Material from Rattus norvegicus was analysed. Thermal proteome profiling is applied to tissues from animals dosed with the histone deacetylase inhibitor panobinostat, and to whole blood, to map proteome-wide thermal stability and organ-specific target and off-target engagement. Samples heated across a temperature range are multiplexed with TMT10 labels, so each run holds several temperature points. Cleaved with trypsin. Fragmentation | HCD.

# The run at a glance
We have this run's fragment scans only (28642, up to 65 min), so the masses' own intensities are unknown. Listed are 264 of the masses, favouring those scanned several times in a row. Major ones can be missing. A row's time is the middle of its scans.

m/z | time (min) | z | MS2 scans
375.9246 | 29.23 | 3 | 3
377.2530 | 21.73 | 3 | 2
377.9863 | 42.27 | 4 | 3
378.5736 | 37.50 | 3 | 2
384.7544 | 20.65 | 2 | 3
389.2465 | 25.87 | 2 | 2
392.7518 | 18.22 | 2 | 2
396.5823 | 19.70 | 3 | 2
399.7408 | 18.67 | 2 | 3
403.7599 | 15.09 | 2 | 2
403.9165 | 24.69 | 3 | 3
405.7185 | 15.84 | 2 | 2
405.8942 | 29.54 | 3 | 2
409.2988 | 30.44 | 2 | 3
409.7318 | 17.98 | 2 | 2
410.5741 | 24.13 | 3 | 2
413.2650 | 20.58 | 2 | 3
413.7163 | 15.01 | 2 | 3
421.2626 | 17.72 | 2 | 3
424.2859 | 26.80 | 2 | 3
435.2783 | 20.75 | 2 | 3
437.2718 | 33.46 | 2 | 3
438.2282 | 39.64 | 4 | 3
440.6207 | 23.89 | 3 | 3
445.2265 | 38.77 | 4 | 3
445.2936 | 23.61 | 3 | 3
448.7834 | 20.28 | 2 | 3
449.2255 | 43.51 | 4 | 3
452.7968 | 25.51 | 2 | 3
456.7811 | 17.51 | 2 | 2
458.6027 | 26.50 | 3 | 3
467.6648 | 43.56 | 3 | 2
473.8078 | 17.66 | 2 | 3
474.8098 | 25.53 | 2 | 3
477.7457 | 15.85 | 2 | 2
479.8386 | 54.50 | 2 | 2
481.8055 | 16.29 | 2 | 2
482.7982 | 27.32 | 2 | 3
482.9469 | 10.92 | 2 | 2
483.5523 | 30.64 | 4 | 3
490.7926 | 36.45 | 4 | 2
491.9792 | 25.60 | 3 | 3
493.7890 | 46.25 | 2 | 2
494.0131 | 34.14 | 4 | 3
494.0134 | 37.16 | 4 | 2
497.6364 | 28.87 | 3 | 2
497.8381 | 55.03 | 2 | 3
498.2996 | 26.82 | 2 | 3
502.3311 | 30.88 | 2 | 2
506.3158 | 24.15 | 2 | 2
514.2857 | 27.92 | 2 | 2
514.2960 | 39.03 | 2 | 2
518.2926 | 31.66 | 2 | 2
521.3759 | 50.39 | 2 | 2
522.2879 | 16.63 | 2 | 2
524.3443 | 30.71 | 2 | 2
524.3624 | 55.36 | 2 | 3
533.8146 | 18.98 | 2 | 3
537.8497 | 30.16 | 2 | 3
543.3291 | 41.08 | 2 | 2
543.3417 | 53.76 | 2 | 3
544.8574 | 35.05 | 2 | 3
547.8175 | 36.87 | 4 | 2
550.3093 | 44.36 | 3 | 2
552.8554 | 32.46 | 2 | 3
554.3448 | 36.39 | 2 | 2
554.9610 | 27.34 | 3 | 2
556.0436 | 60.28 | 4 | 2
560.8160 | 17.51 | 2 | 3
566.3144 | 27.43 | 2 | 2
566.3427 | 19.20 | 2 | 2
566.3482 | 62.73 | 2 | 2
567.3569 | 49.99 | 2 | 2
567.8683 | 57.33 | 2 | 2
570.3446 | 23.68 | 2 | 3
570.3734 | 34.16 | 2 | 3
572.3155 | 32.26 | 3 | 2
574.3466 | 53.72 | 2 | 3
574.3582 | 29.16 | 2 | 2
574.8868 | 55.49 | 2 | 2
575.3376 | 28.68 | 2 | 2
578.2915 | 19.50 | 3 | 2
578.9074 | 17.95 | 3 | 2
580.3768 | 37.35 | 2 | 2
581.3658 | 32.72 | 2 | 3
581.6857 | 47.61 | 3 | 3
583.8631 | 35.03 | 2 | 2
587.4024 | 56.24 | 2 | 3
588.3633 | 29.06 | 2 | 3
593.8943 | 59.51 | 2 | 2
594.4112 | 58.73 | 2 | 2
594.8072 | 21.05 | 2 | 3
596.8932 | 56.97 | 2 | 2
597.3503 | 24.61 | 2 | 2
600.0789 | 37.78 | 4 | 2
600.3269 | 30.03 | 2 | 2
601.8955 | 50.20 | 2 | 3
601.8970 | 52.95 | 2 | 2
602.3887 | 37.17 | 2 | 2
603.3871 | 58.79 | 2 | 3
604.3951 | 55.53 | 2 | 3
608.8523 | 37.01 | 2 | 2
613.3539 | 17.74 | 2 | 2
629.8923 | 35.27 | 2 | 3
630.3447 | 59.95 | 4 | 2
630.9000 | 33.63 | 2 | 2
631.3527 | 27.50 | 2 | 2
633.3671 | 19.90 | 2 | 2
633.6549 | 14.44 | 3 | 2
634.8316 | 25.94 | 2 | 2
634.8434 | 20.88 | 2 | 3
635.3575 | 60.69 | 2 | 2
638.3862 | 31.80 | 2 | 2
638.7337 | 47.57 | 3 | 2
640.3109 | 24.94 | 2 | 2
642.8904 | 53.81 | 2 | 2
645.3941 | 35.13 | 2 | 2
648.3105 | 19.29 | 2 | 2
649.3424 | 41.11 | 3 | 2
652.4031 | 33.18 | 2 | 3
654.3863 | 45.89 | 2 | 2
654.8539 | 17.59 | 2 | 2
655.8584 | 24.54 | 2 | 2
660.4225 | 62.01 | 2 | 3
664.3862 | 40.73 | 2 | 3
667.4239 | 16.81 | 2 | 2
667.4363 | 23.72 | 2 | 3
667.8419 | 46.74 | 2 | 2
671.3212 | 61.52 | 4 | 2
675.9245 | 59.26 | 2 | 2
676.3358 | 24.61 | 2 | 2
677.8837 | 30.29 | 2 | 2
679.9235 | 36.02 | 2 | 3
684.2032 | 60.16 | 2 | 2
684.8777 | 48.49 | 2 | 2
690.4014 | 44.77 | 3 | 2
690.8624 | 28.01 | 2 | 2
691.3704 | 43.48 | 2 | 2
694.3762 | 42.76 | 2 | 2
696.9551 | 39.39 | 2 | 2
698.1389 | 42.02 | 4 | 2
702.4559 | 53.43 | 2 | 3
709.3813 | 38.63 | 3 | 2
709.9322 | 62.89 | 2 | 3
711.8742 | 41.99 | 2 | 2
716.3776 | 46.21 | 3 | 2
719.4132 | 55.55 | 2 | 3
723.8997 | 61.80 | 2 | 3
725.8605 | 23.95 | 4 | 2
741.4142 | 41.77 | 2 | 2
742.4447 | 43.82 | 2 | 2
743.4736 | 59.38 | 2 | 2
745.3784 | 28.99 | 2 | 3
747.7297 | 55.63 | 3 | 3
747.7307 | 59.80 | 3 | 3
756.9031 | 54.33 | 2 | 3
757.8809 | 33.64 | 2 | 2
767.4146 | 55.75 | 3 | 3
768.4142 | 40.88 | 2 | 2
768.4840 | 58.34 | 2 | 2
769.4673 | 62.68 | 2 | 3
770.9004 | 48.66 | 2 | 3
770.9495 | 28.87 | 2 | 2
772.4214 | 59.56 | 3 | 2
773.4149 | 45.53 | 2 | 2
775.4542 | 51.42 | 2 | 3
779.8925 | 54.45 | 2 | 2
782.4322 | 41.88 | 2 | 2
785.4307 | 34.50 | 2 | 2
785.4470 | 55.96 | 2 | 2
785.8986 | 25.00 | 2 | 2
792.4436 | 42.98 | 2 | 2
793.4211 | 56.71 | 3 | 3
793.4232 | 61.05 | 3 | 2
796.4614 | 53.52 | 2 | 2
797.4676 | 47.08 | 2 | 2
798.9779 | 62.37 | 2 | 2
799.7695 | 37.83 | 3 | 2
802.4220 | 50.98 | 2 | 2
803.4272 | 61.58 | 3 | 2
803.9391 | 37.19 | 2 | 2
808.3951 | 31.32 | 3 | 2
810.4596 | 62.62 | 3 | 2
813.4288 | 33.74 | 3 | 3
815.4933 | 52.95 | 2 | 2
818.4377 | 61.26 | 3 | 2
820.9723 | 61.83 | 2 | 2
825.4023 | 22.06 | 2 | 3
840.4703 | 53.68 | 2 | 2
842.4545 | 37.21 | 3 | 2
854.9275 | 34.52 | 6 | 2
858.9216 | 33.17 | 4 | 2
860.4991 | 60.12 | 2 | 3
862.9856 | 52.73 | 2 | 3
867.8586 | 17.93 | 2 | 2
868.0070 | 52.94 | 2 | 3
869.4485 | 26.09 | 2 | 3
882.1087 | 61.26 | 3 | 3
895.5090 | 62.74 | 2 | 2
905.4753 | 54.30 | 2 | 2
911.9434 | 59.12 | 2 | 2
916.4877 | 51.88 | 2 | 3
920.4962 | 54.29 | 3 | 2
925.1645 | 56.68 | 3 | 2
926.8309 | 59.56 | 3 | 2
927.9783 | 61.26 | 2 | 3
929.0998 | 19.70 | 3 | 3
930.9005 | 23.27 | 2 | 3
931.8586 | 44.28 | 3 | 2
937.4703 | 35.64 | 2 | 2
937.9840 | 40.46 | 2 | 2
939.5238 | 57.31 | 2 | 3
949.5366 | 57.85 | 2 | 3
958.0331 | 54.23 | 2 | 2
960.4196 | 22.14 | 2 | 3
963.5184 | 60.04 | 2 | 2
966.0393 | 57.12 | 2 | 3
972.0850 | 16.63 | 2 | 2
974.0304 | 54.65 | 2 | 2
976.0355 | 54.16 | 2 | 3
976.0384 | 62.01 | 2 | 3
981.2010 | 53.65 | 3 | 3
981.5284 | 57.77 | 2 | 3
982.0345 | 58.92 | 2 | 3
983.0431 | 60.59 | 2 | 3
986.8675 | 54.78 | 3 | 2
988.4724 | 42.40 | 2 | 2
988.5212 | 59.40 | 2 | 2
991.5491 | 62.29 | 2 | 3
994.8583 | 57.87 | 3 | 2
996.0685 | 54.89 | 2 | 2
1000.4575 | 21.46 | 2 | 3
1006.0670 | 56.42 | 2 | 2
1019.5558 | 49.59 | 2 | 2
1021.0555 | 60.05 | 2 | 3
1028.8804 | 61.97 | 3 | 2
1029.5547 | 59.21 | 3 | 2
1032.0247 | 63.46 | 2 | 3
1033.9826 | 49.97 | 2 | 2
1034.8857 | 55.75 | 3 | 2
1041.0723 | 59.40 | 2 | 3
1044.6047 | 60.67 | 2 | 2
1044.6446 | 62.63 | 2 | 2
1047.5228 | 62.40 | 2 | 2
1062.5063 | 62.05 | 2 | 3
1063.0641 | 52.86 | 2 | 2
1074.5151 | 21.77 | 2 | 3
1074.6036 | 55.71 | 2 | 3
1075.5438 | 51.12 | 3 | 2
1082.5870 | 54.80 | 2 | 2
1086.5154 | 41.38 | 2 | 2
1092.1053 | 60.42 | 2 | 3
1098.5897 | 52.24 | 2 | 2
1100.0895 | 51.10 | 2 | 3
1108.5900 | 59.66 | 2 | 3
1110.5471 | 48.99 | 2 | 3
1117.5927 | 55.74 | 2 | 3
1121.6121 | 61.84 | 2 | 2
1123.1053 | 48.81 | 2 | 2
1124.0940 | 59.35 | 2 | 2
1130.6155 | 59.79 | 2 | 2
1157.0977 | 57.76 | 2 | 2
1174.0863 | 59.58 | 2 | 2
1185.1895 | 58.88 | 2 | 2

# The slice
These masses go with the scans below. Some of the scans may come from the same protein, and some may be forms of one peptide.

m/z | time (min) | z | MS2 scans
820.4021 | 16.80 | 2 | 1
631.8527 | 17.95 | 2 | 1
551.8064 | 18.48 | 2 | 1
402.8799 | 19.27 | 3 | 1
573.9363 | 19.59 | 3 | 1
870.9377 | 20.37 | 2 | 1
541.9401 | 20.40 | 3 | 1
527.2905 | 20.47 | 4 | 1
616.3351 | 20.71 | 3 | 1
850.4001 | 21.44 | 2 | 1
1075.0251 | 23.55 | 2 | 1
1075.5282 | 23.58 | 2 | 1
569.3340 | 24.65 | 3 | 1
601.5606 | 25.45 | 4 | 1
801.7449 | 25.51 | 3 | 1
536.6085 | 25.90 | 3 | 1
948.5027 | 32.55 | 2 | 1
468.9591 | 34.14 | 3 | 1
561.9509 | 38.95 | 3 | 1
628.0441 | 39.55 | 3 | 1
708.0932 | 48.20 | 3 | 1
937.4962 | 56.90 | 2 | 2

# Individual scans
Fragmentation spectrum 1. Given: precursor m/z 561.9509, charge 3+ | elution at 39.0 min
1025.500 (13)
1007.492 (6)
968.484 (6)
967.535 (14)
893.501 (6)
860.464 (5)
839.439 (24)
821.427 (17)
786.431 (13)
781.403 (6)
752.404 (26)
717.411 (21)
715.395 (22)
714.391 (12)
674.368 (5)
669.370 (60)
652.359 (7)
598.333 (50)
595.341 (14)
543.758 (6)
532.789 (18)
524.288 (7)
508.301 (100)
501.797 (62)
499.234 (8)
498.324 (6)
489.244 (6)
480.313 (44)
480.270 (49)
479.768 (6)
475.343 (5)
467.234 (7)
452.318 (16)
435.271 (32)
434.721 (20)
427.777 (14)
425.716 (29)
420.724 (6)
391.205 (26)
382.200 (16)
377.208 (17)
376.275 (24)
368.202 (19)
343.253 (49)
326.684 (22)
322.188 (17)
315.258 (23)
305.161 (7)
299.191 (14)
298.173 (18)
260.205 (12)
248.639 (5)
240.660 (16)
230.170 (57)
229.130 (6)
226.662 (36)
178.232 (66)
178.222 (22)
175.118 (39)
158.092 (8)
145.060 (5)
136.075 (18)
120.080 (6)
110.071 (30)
Best match: [TMT6plex]-IHN[Deamidated]GESM[Oxidation]AYLFR
Confidence: firm, 99%
Also possible: none
Fragment annotation: 110.071 = imm H, 120.080 = imm F, 136.075 = imm Y, 158.092 = y1-NH3, 175.118 = y1, 230.170 = tag ion, 240.660 = b2++, 298.173 = b3++, 305.161 = y2-NH3, 315.258 = a1, 322.188 = y2, 326.684 = b4++, 343.253 = b1, 382.200 = b5-H2O++, 391.205 = b5++, 425.716 = b6-H2O++, 434.721 = b6++, 435.271 = y3, 452.318 = a2, 480.313 = b2, 499.234 = b7-H2O++, 543.758 = b8++, 595.341 = b3, 598.333 = y4, 652.359 = b4, 669.370 = y5, 752.404 = y6-CH4SO, 781.403 = b5, 839.439 = y7-CH4SO, 968.484 = y8-CH4SO, 1025.500 = y9-CH4SO

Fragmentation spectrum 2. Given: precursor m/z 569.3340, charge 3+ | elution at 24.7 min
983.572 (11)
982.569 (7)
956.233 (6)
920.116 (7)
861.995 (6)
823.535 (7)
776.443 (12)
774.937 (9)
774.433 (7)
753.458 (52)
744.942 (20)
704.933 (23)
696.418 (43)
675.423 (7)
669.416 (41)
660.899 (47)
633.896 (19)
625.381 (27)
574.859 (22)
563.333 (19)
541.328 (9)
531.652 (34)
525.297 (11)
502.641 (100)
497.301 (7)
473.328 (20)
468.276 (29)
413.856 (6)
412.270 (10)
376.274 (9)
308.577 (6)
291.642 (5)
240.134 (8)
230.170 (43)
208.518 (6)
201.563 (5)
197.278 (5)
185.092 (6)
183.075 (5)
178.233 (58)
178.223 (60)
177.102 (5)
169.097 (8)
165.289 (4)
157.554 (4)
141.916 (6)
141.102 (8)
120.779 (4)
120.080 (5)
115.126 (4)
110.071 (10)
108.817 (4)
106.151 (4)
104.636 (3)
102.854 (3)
Best match: [Acetyl]-ASPAATSVRPPRPK[TMT6plex]
Confidence: firm, 99%
Also possible: none
Fragment annotation: 141.102 = int PA-CO, 169.097 = int PA, 183.075 = b2-H2O, 185.092 = int SP, 230.170 = tag ion, 240.134 = int PAA, 376.274 = y1, 412.270 = y5++, 473.328 = y2, 502.641 = y12+++, 531.652 = y13+++, 563.333 = prec-H2O+++, 574.859 = y8-NH3++, 625.381 = y9-NH3++, 633.896 = y9++, 660.899 = y10-NH3++, 669.416 = y10++, 696.418 = y11-NH3++, 704.933 = y11++, 744.942 = y12-NH3++, 753.458 = y12++, 823.535 = y5

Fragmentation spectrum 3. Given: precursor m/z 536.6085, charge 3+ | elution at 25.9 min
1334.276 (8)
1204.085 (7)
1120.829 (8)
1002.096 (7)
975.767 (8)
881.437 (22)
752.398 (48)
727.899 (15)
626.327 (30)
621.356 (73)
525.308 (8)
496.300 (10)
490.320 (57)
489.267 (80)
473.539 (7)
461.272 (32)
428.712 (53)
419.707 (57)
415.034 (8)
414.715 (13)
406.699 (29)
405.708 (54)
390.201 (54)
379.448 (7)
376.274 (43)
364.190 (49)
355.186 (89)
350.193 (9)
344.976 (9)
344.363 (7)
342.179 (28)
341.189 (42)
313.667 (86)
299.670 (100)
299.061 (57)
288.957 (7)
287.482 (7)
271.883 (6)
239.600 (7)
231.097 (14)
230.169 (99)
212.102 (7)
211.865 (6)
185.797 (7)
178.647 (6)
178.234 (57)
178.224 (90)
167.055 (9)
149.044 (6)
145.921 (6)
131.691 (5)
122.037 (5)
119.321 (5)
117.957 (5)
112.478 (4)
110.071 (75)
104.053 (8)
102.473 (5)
Best match: [TMT6plex]-C[Carbamidomethyl]VHTEMMNK[TMT6plex]
Confidence: firm, 99%
Also possible: none
Fragment annotation: 104.053 = imm M, 110.071 = imm H, 230.169 = tag ion, 231.097 = int TE, 313.667 = b3++, 355.186 = b4-H2O++, 364.190 = b4++, 376.274 = y1, 390.201 = b1, 419.707 = b5-H2O++, 428.712 = b5++, 461.272 = a2, 489.267 = b2, 490.320 = y2, 621.356 = y3, 626.327 = b3, 752.398 = y4, 881.437 = y5

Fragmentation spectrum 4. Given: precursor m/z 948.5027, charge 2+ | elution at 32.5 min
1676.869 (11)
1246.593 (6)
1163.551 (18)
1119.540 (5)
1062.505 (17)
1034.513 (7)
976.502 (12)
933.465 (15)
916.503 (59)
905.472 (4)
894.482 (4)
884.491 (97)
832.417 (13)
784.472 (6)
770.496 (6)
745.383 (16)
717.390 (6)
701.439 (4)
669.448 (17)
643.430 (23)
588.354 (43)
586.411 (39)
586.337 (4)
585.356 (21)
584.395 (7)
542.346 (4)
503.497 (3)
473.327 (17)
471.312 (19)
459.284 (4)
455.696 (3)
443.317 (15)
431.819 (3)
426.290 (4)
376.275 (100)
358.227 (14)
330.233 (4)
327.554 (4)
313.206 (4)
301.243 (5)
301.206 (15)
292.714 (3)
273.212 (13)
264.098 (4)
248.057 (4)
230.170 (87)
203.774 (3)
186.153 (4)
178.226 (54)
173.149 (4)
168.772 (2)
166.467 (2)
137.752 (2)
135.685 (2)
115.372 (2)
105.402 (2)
Best match: [TMT6plex]-AGLNC[Carbamidomethyl]STETM[Oxidation]PIK[TMT6plex]
Confidence: firm, 99%
Also possible: none
Fragment annotation: 230.170 = tag ion, 273.212 = a1, 301.206 = b1, 330.233 = a2, 358.227 = b2, 376.275 = y1, 443.317 = a3, 471.312 = b3, 585.356 = b4, 586.411 = y3, 669.448 = y4-CH4SO, 717.390 = a5, 745.383 = b5, 770.496 = y5-CH4SO, 832.417 = b6, 905.472 = a7, 916.503 = prec-CH4SO++, 933.465 = b7, 1034.513 = a8, 1062.505 = b8, 1163.551 = b9, 1246.593 = b10-CH4SO

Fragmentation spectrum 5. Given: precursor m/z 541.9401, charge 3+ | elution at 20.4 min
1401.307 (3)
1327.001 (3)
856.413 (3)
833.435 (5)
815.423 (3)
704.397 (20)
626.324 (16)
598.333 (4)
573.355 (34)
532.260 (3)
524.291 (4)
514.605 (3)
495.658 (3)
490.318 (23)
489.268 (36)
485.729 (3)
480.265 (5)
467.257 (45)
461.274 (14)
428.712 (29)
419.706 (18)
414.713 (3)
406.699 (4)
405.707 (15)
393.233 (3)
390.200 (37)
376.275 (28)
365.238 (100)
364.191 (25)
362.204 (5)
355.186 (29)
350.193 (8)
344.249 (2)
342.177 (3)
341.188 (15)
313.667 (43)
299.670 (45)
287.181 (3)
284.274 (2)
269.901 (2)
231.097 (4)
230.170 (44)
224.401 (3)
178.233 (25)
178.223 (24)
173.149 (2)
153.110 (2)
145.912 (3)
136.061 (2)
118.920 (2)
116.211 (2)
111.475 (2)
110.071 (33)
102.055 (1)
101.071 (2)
Relative to scan 3, this peptide measures about 15.99 Da heavier. Shared peaks include that scan's b1, b2, b3, b3++, b4++, b5++, y1 and y2.
Best match: [TMT6plex]-C[Carbamidomethyl]VHTEM[Oxidation]MNK[TMT6plex]
Confidence: tentative, 60%
Also possible: [TMT6plex]-C[Carbamidomethyl]VHTEMM[Oxidation]NK[TMT6plex] (tentative, 40%)
Too few site-determining ions to place the modification firmly.
Fragment annotation for the leading candidate: 102.055 = imm E, 110.071 = imm H, 230.170 = tag ion, 231.097 = int TE, 313.667 = b3++, 355.186 = b4-H2O++, 362.204 = a1, 364.191 = b4++, 376.275 = y1, 390.200 = b1, 419.706 = b5-H2O++, 428.712 = b5++, 461.274 = a2, 489.268 = b2, 490.318 = y2, 598.333 = a3, 626.324 = b3, 704.397 = y4-CH4SO, 833.435 = y5-CH4SO, 856.413 = b5

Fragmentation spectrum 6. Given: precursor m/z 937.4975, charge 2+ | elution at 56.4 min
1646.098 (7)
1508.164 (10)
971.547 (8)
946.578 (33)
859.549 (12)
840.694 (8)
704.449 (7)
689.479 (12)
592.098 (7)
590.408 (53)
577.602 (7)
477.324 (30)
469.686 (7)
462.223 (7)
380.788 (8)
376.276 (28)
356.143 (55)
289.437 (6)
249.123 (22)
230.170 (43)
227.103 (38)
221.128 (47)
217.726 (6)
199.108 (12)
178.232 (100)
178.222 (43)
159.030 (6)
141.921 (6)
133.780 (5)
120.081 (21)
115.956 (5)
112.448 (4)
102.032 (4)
Best match: not identified

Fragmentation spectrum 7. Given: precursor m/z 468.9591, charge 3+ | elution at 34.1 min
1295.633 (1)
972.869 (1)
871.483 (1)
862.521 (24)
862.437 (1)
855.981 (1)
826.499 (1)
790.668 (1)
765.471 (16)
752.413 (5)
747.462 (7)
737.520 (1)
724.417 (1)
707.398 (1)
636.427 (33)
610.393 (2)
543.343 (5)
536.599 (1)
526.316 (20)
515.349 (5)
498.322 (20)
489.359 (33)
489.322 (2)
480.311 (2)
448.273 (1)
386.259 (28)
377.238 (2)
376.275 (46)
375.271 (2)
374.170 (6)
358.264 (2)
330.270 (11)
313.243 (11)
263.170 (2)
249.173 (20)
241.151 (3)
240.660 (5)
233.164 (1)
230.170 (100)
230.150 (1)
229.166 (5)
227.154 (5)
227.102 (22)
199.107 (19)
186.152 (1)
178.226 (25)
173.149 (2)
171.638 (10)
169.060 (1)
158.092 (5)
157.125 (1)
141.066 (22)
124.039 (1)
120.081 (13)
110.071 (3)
Best match: no reliable match

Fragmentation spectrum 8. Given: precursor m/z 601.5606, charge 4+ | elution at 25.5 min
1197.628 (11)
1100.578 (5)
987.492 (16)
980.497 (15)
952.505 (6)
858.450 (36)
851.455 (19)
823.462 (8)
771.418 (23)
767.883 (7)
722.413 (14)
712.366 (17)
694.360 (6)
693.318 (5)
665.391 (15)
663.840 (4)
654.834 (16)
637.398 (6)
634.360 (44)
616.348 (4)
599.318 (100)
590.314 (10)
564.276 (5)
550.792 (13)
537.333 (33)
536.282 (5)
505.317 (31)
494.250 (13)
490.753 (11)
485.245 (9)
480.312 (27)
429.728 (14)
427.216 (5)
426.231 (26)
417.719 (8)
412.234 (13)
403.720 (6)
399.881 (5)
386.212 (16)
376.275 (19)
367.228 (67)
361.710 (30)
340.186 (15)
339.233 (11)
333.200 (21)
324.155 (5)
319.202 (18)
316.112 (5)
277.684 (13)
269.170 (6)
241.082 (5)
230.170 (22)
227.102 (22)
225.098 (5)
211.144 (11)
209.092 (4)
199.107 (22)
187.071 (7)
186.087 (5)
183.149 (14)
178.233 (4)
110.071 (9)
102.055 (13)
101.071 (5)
Best match: [TMT6plex]-HIGQGEEPEPLESHEEK[TMT6plex]
Confidence: firm, 99%
Also possible: none
Fragment annotation: 101.071 = imm Q, 102.055 = imm E, 110.071 = imm H, 183.149 = int PL-CO, 186.087 = int GQ, 187.071 = int GE, 199.107 = int EP-CO, 209.092 = int EP-H2O, 211.144 = int PL, 225.098 = int SH, 227.102 = int EP, 230.170 = tag ion, 269.170 = b3++, 316.112 = int GEE, 324.155 = int PEP, 333.200 = b4++, 339.233 = a1, 340.186 = int EPL, 361.710 = b5++, 367.228 = b1, 376.275 = y1, 386.212 = y4++, 399.881 = y8+++, 417.719 = b6-NH3++, 426.231 = b6++, 427.216 = int PLES, 429.728 = y5++, 480.312 = b2, 485.245 = y6-H2O++, 490.753 = b7++, 494.250 = y6++, 505.317 = y2, 537.333 = b3, 550.792 = y7++, 564.276 = int PLESH, 590.314 = y8-H2O++, 599.318 = y8++, 616.348 = y3-H2O, 634.360 = y3, 637.398 = a4, 654.834 = y9-H2O++, 663.840 = y9++, 665.391 = b4, 693.318 = int PLESHE, 712.366 = y10++, 722.413 = b5, 767.883 = y11-H2O++, 771.418 = y4, 823.462 = a6, 851.455 = b6, 858.450 = y5, 952.505 = a7, 980.497 = b7, 987.492 = y6, 1100.578 = y7, 1197.628 = y8

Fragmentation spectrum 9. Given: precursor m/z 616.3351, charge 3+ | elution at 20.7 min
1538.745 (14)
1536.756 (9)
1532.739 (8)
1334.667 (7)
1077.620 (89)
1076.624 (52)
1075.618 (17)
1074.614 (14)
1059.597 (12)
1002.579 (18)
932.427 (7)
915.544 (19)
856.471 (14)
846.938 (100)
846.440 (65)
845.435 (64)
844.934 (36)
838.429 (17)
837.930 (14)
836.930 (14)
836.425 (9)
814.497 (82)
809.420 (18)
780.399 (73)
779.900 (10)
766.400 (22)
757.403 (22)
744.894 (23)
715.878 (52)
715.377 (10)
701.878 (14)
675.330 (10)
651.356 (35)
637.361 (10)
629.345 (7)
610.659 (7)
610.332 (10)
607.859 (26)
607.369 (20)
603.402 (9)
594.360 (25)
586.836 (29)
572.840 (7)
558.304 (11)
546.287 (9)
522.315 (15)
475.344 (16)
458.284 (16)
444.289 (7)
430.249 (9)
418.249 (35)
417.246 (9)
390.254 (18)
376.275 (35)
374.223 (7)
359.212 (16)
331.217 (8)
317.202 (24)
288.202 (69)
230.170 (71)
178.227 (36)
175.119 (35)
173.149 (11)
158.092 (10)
Best match: [TMT6plex]-EAQK[TMT6plex]QEEEELR
Confidence: firm, 99%
Also possible: none
Fragment annotation: 158.092 = y1-NH3, 175.119 = y1, 230.170 = tag ion, 288.202 = y2, 331.217 = a1, 359.212 = b1, 417.246 = y3, 430.249 = b2, 458.284 = b4++, 522.315 = b5++, 546.287 = y4, 558.304 = b3, 586.836 = b6++, 610.332 = prec-H2O+++, 610.659 = prec-NH3+++, 651.356 = b7++, 675.330 = y5, 715.878 = b8++, 744.894 = y10++, 780.399 = b9++, 932.427 = y7
Looks chimeric with: [TMT6plex]-STPNQVK[TMT6plex] (2+, m/z 616.37): 376.275 = y1, 418.249 = b2, 475.344 = y2, 603.402 = y3, 629.345 = b4, 757.403 = b5, 814.497 = y5, 856.471 = b6, 915.544 = y6

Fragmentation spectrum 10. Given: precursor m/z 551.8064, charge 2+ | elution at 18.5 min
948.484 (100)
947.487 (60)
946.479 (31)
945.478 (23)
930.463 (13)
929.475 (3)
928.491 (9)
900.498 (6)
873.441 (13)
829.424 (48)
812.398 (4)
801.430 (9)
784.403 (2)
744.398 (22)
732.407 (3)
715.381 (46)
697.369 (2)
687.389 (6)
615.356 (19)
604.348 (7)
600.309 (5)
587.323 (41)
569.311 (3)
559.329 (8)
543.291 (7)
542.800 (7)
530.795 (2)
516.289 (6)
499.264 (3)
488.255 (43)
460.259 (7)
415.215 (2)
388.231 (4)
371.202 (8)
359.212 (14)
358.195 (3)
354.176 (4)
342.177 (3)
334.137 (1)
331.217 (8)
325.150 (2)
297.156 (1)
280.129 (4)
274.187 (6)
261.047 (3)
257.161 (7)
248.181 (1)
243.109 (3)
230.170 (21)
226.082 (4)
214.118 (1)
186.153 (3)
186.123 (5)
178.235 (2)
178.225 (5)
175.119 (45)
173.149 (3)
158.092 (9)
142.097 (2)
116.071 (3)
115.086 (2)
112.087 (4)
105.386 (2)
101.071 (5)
Best match: [TMT6plex]-EEVQNVR
Confidence: firm, 99%
Also possible: none
Fragment annotation: 101.071 = imm Q, 112.087 = imm R-NH3, 158.092 = y1-NH3, 175.119 = y1, 186.123 = int NV-CO, 214.118 = int NV, 230.170 = tag ion, 243.109 = int QN, 257.161 = y2-NH3, 274.187 = y2, 331.217 = a1, 342.177 = int VQN, 359.212 = b1, 371.202 = y3-NH3, 388.231 = y3, 460.259 = a2, 488.255 = b2, 499.264 = y4-NH3, 516.289 = y4, 542.800 = prec-H2O++, 543.291 = prec-NH3++, 559.329 = a3, 569.311 = b3-H2O, 587.323 = b3, 615.356 = y5, 687.389 = a4, 697.369 = b4-H2O, 715.381 = b4, 744.398 = y6, 801.430 = a5, 812.398 = b5-NH3, 829.424 = b5, 900.498 = a6, 928.491 = b6

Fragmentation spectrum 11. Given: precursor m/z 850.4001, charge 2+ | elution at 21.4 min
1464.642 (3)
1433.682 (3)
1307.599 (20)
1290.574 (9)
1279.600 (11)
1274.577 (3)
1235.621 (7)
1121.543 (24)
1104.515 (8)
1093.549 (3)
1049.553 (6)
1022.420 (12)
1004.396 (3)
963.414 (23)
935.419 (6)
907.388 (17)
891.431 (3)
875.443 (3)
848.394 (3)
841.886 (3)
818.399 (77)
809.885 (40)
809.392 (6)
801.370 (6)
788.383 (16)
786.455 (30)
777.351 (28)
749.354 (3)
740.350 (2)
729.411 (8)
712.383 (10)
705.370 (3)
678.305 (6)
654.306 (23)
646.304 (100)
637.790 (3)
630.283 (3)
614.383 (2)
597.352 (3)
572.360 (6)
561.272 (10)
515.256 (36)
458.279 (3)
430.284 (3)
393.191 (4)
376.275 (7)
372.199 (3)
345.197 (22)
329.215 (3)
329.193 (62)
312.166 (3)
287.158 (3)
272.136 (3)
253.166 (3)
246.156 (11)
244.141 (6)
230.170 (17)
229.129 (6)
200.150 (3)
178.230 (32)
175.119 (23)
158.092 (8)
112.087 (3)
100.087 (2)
Best match: [TMT6plex]-DIRDYNDADM[Oxidation]AR
Confidence: firm, 99%
Also possible: none
Fragment annotation: 112.087 = imm R-NH3, 158.092 = y1-NH3, 175.119 = y1, 229.129 = y2-NH3, 230.170 = tag ion, 246.156 = y2, 329.193 = y3-CH4SO, 345.197 = b1, 393.191 = y3, 430.284 = a2, 458.279 = b2, 515.256 = y5-CH4SO, 561.272 = b7++, 597.352 = b3-NH3, 614.383 = b3, 630.283 = y6-CH4SO, 646.304 = y11-CH4SO++, 654.306 = b9++, 678.305 = y11++, 712.383 = b4-NH3, 729.411 = b4, 818.399 = prec-CH4SO++, 841.886 = prec-NH3++, 875.443 = b5-NH3, 907.388 = y8-CH4SO, 1022.420 = y9-CH4SO, 1093.549 = a7, 1104.515 = b7-NH3, 1121.543 = b7, 1290.574 = b9-NH3, 1307.599 = b9

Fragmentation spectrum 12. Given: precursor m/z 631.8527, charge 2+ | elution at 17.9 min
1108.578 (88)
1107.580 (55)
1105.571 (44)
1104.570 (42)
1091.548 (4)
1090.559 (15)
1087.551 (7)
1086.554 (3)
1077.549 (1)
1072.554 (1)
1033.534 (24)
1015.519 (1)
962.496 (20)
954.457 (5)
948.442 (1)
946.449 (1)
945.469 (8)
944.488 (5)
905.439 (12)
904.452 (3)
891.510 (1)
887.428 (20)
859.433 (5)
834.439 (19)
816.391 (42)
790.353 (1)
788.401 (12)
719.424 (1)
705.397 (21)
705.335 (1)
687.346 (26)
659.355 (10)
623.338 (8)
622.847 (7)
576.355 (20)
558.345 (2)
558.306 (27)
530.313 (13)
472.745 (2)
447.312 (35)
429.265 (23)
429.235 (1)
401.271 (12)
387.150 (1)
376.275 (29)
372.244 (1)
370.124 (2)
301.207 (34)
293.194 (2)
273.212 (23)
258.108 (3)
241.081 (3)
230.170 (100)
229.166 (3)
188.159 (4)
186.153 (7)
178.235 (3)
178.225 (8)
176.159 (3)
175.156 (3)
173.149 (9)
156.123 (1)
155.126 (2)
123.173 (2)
Best match: [TMT6plex]-AQEEEAK[TMT6plex]
Confidence: firm, 99%
Also possible: none
Fragment annotation: 230.170 = tag ion, 258.108 = int QE, 273.212 = a1, 301.207 = b1, 376.275 = y1, 387.150 = int QEE, 401.271 = a2, 429.265 = b2, 447.312 = y2, 472.745 = y6-H2O++, 530.313 = a3, 558.306 = b3, 558.345 = y3-H2O, 576.355 = y3, 622.847 = prec-H2O++, 623.338 = prec-NH3++, 659.355 = a4, 687.346 = b4, 705.397 = y4, 788.401 = a5, 816.391 = b5, 834.439 = y5, 859.433 = a6, 887.428 = b6, 944.488 = y6-H2O, 945.469 = y6-NH3, 962.496 = y6

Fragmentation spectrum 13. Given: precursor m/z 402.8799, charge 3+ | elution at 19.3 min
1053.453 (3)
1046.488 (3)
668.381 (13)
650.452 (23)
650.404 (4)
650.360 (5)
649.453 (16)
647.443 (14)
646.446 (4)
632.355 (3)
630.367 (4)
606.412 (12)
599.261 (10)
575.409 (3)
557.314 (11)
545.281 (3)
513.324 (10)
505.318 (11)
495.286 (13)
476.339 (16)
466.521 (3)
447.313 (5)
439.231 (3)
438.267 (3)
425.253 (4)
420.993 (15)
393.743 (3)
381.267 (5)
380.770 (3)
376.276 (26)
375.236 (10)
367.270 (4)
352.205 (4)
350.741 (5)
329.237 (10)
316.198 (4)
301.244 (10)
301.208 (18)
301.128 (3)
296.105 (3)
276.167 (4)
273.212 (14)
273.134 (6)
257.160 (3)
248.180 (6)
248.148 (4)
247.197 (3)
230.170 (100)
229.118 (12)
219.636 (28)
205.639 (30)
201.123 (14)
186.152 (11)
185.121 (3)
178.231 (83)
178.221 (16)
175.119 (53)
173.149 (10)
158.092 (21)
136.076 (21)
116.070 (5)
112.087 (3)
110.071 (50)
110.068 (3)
Best match: [TMT6plex]-AHGLC[Carbamidomethyl]YTR
Confidence: firm, 99%
Also possible: none
Fragment annotation: 110.071 = imm H, 112.087 = imm R-NH3, 136.076 = imm Y, 158.092 = y1-NH3, 175.119 = y1, 219.636 = b2++, 230.170 = tag ion, 248.148 = b3++, 273.212 = a1, 276.167 = y2, 301.208 = b1, 438.267 = b2, 439.231 = y3, 495.286 = b3, 599.261 = y4

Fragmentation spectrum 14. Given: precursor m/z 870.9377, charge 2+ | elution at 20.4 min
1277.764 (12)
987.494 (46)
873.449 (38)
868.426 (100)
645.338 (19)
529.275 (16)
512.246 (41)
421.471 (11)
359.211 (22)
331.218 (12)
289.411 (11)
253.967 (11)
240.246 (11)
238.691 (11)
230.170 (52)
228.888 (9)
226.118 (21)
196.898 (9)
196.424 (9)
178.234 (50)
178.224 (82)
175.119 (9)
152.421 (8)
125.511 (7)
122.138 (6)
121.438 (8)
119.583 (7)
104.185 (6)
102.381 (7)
Best match: [TMT6plex]-EASQIDNPQPQER
Confidence: firm, 99%
Also possible: none
Fragment annotation: 175.119 = y1, 226.118 = int PQ, 230.170 = tag ion, 331.218 = a1, 359.211 = b1, 512.246 = y4-NH3, 529.275 = y4, 645.338 = b4, 868.426 = y7, 873.449 = b6, 987.494 = b7

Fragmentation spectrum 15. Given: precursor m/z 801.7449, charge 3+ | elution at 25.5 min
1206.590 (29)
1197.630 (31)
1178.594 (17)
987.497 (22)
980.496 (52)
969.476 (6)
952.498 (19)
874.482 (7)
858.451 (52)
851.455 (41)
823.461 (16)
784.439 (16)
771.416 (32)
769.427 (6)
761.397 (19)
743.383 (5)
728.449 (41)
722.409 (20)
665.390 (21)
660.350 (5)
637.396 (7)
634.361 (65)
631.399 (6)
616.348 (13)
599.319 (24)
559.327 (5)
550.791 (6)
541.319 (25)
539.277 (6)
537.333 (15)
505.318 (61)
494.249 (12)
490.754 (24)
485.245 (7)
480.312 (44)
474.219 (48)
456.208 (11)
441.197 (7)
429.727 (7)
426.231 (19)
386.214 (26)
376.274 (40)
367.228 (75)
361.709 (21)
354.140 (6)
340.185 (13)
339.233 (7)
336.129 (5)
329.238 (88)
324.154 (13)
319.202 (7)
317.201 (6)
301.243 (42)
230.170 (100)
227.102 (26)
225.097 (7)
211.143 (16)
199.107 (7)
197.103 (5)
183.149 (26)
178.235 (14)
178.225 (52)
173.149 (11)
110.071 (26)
The same neutral mass as scan 8, in a different charge state and at about the same time. The peaks in common include scan 8's y4++, y5, y5++, y6, y6++, y7++, y8 and y8++.
Best match: [TMT6plex]-HIGQGEEPEPLESHEEK[TMT6plex]
Confidence: firm, 99%
Also possible: none
Fragment annotation: 110.071 = imm H, 183.149 = int PL-CO, 197.103 = int SH-CO, 199.107 = int EP-CO, 211.143 = int PL, 225.097 = int SH, 227.102 = int EP, 230.170 = tag ion, 324.154 = int PEP, 336.129 = int ESH-H2O, 339.233 = a1, 340.185 = int EPL, 354.140 = int ESH, 361.709 = b5++, 367.228 = b1, 376.274 = y1, 386.214 = y4++, 426.231 = b6++, 429.727 = y5++, 480.312 = b2, 485.245 = y6-H2O++, 490.754 = b7++, 494.249 = y6++, 505.318 = y2, 537.333 = b3, 539.277 = b8++, 550.791 = y7++, 599.319 = y8++, 616.348 = y3-H2O, 634.361 = y3, 637.396 = a4, 665.390 = b4, 722.409 = b5, 771.416 = y4, 823.461 = a6, 851.455 = b6, 858.451 = y5, 952.498 = a7, 969.476 = y6-H2O, 980.496 = b7, 987.497 = y6, 1178.594 = a9, 1197.630 = y8, 1206.590 = b9

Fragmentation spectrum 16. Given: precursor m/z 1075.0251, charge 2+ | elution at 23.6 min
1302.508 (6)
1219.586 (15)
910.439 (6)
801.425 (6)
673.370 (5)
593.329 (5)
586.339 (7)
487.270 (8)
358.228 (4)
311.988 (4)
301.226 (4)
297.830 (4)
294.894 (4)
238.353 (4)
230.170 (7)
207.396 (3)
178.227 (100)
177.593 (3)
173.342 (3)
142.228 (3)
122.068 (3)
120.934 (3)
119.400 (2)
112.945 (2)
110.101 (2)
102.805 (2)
Best match: [TMT6plex]-QEVSQEPPDTTDGC[Carbamidomethyl]K[TMT6plex]
Confidence: firm, 99%
Also possible: none
Fragment annotation: 230.170 = tag ion, 358.228 = b1, 487.270 = b2, 586.339 = b3, 593.329 = y3, 673.370 = b4, 801.425 = b5, 910.439 = y6, 1219.586 = y9

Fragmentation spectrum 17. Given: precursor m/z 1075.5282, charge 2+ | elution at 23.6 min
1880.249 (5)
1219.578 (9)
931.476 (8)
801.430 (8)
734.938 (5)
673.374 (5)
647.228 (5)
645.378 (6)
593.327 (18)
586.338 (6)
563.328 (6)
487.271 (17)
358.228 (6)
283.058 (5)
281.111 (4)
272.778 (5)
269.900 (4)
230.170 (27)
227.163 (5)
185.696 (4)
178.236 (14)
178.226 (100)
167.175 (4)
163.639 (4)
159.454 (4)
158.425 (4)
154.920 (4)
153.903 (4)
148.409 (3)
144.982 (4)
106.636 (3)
Best match: [TMT6plex]-QEVSQEPPDTTDGC[Carbamidomethyl]K[TMT6plex] as its M+1 isotope
Confidence: firm, 99%
Also possible: none
Fragment annotation: 230.170 = tag ion, 358.228 = b1, 487.271 = b2, 586.338 = b3, 593.327 = y3, 645.378 = a4, 673.374 = b4, 801.430 = b5, 1219.578 = y9

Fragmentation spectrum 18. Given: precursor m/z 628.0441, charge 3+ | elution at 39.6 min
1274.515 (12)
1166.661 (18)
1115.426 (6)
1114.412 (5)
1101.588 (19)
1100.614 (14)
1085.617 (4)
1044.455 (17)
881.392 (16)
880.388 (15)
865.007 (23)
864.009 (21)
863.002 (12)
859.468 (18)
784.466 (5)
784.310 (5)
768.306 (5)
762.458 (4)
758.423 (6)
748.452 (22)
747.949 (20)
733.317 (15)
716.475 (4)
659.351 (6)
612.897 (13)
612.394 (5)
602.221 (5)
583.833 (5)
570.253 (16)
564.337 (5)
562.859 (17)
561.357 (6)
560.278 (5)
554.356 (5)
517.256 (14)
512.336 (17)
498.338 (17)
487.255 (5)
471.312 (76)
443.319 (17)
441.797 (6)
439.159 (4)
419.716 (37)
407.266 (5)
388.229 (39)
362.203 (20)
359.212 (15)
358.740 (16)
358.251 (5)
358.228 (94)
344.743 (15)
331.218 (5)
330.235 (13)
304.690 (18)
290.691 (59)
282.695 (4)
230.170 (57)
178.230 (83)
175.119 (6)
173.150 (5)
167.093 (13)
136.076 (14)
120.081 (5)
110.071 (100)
Best match: [TMT6plex]-EK[TMT6plex]PPITVVGDVGGR
Confidence: firm, 99%
Also possible: none
Fragment annotation: 175.119 = y1, 230.170 = tag ion, 331.218 = a1, 358.740 = b2++, 359.212 = b1, 388.229 = y4, 407.266 = b3++, 512.336 = b5++, 560.278 = y6, 562.859 = b6++, 583.833 = y12++, 612.394 = b7++, 659.351 = y7, 716.475 = b2, 747.949 = b10++, 748.452 = b10++ isotope, 758.423 = y8, 762.458 = y13++, 859.468 = y9, 1166.661 = y12

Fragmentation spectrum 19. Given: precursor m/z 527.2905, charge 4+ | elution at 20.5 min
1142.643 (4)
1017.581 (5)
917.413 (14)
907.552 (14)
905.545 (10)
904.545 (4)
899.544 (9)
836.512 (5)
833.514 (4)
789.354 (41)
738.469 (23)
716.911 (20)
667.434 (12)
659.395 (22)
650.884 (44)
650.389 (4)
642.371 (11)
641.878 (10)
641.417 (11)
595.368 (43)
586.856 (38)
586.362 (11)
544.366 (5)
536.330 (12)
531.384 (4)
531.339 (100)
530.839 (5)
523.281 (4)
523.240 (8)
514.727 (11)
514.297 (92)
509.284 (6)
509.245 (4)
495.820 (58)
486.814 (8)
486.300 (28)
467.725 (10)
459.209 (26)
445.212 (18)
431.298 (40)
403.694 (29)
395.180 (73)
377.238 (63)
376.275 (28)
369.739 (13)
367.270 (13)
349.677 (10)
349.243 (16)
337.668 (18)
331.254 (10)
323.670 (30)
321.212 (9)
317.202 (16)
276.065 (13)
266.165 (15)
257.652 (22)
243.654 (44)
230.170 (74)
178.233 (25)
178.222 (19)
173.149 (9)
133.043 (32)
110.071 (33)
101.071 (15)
Best match: [TMT6plex]-FHC[Carbamidomethyl]DQQAEQK[TMT6plex]K[TMT6plex]
Confidence: firm, 99%
Also possible: none
Fragment annotation: 101.071 = imm Q, 110.071 = imm H, 133.043 = imm C(cam), 230.170 = tag ion, 257.652 = b2++, 276.065 = int C[Carbamidomethyl]D, 337.668 = b3++, 349.243 = a1, 367.270 = y2++, 376.275 = y1, 377.238 = b1, 395.180 = b4++, 431.298 = y3++, 459.209 = b5++, 486.300 = a2, 486.814 = y4-H2O++, 495.820 = y4++, 514.297 = b2, 514.727 = b6-NH3++, 523.240 = b6++, 531.339 = y5++, 586.362 = y6-H2O++, 586.856 = y6-NH3++, 595.368 = y6++, 650.389 = y7-H2O++, 650.884 = y7-NH3++, 659.395 = y7++, 716.911 = y8++, 789.354 = b4, 917.413 = b5

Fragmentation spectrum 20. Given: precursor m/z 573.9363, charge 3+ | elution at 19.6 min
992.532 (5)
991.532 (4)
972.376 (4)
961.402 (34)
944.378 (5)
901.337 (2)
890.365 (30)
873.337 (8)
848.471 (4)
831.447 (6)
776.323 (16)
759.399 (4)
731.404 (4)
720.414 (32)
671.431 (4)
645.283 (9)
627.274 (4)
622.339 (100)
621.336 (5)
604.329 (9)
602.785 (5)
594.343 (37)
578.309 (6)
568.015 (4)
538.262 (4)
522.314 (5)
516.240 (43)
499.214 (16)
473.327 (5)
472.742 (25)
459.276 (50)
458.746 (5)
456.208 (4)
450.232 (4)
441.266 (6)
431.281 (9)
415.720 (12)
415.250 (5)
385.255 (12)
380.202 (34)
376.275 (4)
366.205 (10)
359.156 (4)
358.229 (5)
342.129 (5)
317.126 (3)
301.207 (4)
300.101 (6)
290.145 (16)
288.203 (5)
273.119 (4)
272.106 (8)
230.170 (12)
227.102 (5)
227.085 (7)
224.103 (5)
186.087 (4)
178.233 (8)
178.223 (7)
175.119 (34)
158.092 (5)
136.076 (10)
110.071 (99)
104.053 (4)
Best match: [TMT6plex]-AGTYHANMEPEDR
Confidence: firm, 99%
Also possible: none
Fragment annotation: 104.053 = imm M, 110.071 = imm H, 136.076 = imm Y, 158.092 = y1-NH3, 175.119 = y1, 186.087 = int AN, 227.102 = int EP, 230.170 = tag ion, 273.119 = y2-NH3, 290.145 = y2, 301.207 = b1, 317.126 = int ANM, 342.129 = int PED, 358.229 = b2, 380.202 = b5++, 415.720 = b6++, 431.281 = a3, 441.266 = b3-H2O, 459.276 = b3, 472.742 = b7++, 499.214 = y4-NH3, 516.240 = y4, 538.262 = b8++, 594.343 = a4, 602.785 = b9++, 604.329 = b4-H2O, 622.339 = b4, 627.274 = y5-H2O, 645.283 = y5, 731.404 = a5, 759.399 = b5, 776.323 = y6, 873.337 = y7-NH3, 890.365 = y7, 944.378 = y8-NH3, 961.402 = y8

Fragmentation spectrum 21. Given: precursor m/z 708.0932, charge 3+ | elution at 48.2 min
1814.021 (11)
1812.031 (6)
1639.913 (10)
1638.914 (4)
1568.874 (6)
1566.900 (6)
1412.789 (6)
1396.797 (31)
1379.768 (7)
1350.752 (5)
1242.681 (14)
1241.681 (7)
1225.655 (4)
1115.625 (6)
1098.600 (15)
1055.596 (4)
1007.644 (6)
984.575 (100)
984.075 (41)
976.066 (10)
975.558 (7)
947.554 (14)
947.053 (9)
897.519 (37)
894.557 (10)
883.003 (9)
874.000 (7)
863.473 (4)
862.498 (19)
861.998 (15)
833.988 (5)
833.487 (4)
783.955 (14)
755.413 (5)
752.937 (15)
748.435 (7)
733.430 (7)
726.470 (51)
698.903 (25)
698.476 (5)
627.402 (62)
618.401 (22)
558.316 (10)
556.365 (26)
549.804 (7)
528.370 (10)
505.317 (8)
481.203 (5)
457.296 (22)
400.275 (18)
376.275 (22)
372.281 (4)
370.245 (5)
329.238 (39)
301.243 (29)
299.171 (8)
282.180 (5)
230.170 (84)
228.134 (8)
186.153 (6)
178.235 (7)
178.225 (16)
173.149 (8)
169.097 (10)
Best match: [TMT6plex]-VAGVAVPALPREDLEK[TMT6plex]
Confidence: firm, 99%
Also possible: none
Fragment annotation: 169.097 = int PA, 228.134 = int AGV, 230.170 = tag ion, 282.180 = int PAL, 299.171 = int AGVA, 301.243 = a1, 329.238 = b1, 372.281 = a2, 376.275 = y1, 400.275 = b2, 457.296 = b3, 505.317 = y2, 528.370 = a4, 549.804 = y7-NH3++, 556.365 = b4, 558.316 = y7++, 618.401 = y3, 627.402 = b5, 698.476 = a6, 698.903 = y10++, 726.470 = b6, 733.430 = y4, 748.435 = y11++, 752.937 = b13++, 783.955 = y12++, 833.487 = y13++, 833.988 = y13++ isotope, 861.998 = y14++, 862.498 = y14++ isotope, 874.000 = b15++, 894.557 = b8, 897.519 = y15++, 1007.644 = b9, 1098.600 = y7-NH3, 1115.625 = y7, 1379.768 = y10-NH3, 1396.797 = y10, 1566.900 = y12

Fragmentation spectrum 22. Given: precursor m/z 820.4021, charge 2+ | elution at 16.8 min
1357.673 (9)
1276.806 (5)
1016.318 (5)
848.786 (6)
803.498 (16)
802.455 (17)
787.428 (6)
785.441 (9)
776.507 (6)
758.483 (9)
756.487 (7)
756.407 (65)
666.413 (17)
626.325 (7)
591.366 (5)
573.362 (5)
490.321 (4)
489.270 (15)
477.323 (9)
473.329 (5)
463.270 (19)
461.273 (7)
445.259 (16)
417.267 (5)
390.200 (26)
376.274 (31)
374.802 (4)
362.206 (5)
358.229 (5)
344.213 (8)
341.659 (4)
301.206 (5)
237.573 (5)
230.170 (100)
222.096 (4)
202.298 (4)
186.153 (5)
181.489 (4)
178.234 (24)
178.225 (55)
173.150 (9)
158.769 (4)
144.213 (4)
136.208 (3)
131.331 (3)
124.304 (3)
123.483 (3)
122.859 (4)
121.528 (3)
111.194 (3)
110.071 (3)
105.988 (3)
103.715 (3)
Relative to scan 3, the neutral mass is about 31.99 Da heavier. Shared peaks include scan 3's b1, b2, b3, y1 and y2.
Best match: [TMT6plex]-C[Carbamidomethyl]VHTEM[Oxidation]M[Oxidation]NK[TMT6plex]
Confidence: firm, 98%
Also possible: none
Fragment annotation: 110.071 = imm H, 230.170 = tag ion, 362.206 = a1, 376.274 = y1, 390.200 = b1, 461.273 = a2, 489.270 = b2, 490.321 = y2, 626.325 = b3

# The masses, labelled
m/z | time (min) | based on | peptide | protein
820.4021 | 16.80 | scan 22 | [TMT6plex]-C[Carbamidomethyl]VHTEM[Oxidation]M[Oxidation]NK[TMT6plex] | Recql
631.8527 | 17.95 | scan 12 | [TMT6plex]-AQEEEAK[TMT6plex] | Cracd
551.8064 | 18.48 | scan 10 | [TMT6plex]-EEVQNVR | Pdha2
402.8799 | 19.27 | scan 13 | [TMT6plex]-AHGLC[Carbamidomethyl]YTR | Pdha2
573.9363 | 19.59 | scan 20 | [TMT6plex]-AGTYHANMEPEDR | Recql
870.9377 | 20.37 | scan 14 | [TMT6plex]-EASQIDNPQPQER | Cracd
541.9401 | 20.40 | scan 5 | [TMT6plex]-C[Carbamidomethyl]VHTEM[Oxidation]MNK[TMT6plex] (site uncertain) | Recql
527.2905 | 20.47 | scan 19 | [TMT6plex]-FHC[Carbamidomethyl]DQQAEQK[TMT6plex]K[TMT6plex] | Cracd
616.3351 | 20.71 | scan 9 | [TMT6plex]-EAQK[TMT6plex]QEEEELR | Cracd
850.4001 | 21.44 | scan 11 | [TMT6plex]-DIRDYNDADM[Oxidation]AR | Mesd
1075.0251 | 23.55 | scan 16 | [TMT6plex]-QEVSQEPPDTTDGC[Carbamidomethyl]K[TMT6plex] | Cracd
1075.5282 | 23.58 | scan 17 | [TMT6plex]-QEVSQEPPDTTDGC[Carbamidomethyl]K[TMT6plex] as its M+1 isotope | Cracd
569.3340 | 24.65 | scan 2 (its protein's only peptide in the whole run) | [Acetyl]-ASPAATSVRPPRPK[TMT6plex] | Prkrip1 (rests on one peptide)
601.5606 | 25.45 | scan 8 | [TMT6plex]-HIGQGEEPEPLESHEEK[TMT6plex] | Cracd
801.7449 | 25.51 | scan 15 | [TMT6plex]-HIGQGEEPEPLESHEEK[TMT6plex] | Cracd
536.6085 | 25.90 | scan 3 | [TMT6plex]-C[Carbamidomethyl]VHTEMMNK[TMT6plex] | Recql
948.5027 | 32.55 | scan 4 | [TMT6plex]-AGLNC[Carbamidomethyl]STETM[Oxidation]PIK[TMT6plex] | Eif2s1
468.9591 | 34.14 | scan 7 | not assigned | -
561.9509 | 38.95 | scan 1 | [TMT6plex]-IHN[Deamidated]GESM[Oxidation]AYLFR | Prpsap1
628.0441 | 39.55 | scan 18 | [TMT6plex]-EK[TMT6plex]PPITVVGDVGGR | Prpsap1 (or a close relative)
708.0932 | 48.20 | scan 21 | [TMT6plex]-VAGVAVPALPREDLEK[TMT6plex] | Recql
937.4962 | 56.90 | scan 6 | not assigned | -

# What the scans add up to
- Scans 1 and 18: 2 peptides of Phosphoribosyl pyrophosphate synthase-associated protein 1 (Prpsap1, Q63468). These scans cover residues 237-250 and 339-350 of its 356 residues. 1 of the peptides could also come from a close relative.
- Scans 3, 5, 20, 21 and 22: 3 peptides of ATP-dependent DNA helicase Q1 (Recql, Q6AYJ1). These scans cover residues 172-180, 341-353 and 529-544 of its 621 residues.
- Scans 8, 9, 12, 14, 15, 16, 17 and 19: 6 peptides of Capping protein inhibiting regulator of actin dynamics (Cracd, A0ABK0LCY4). These scans cover residues 211-227, 446-456, 486-492, 602-614, 883-897 and 964-974 of its 1336 residues.
- Scans 10 and 13: 2 peptides of Pyruvate dehydrogenase E1 component subunit alpha, testis-specific form, mitochondrial (Pdha2, Q06437). These scans cover residues 121-128 and 306-312 of its 391 residues.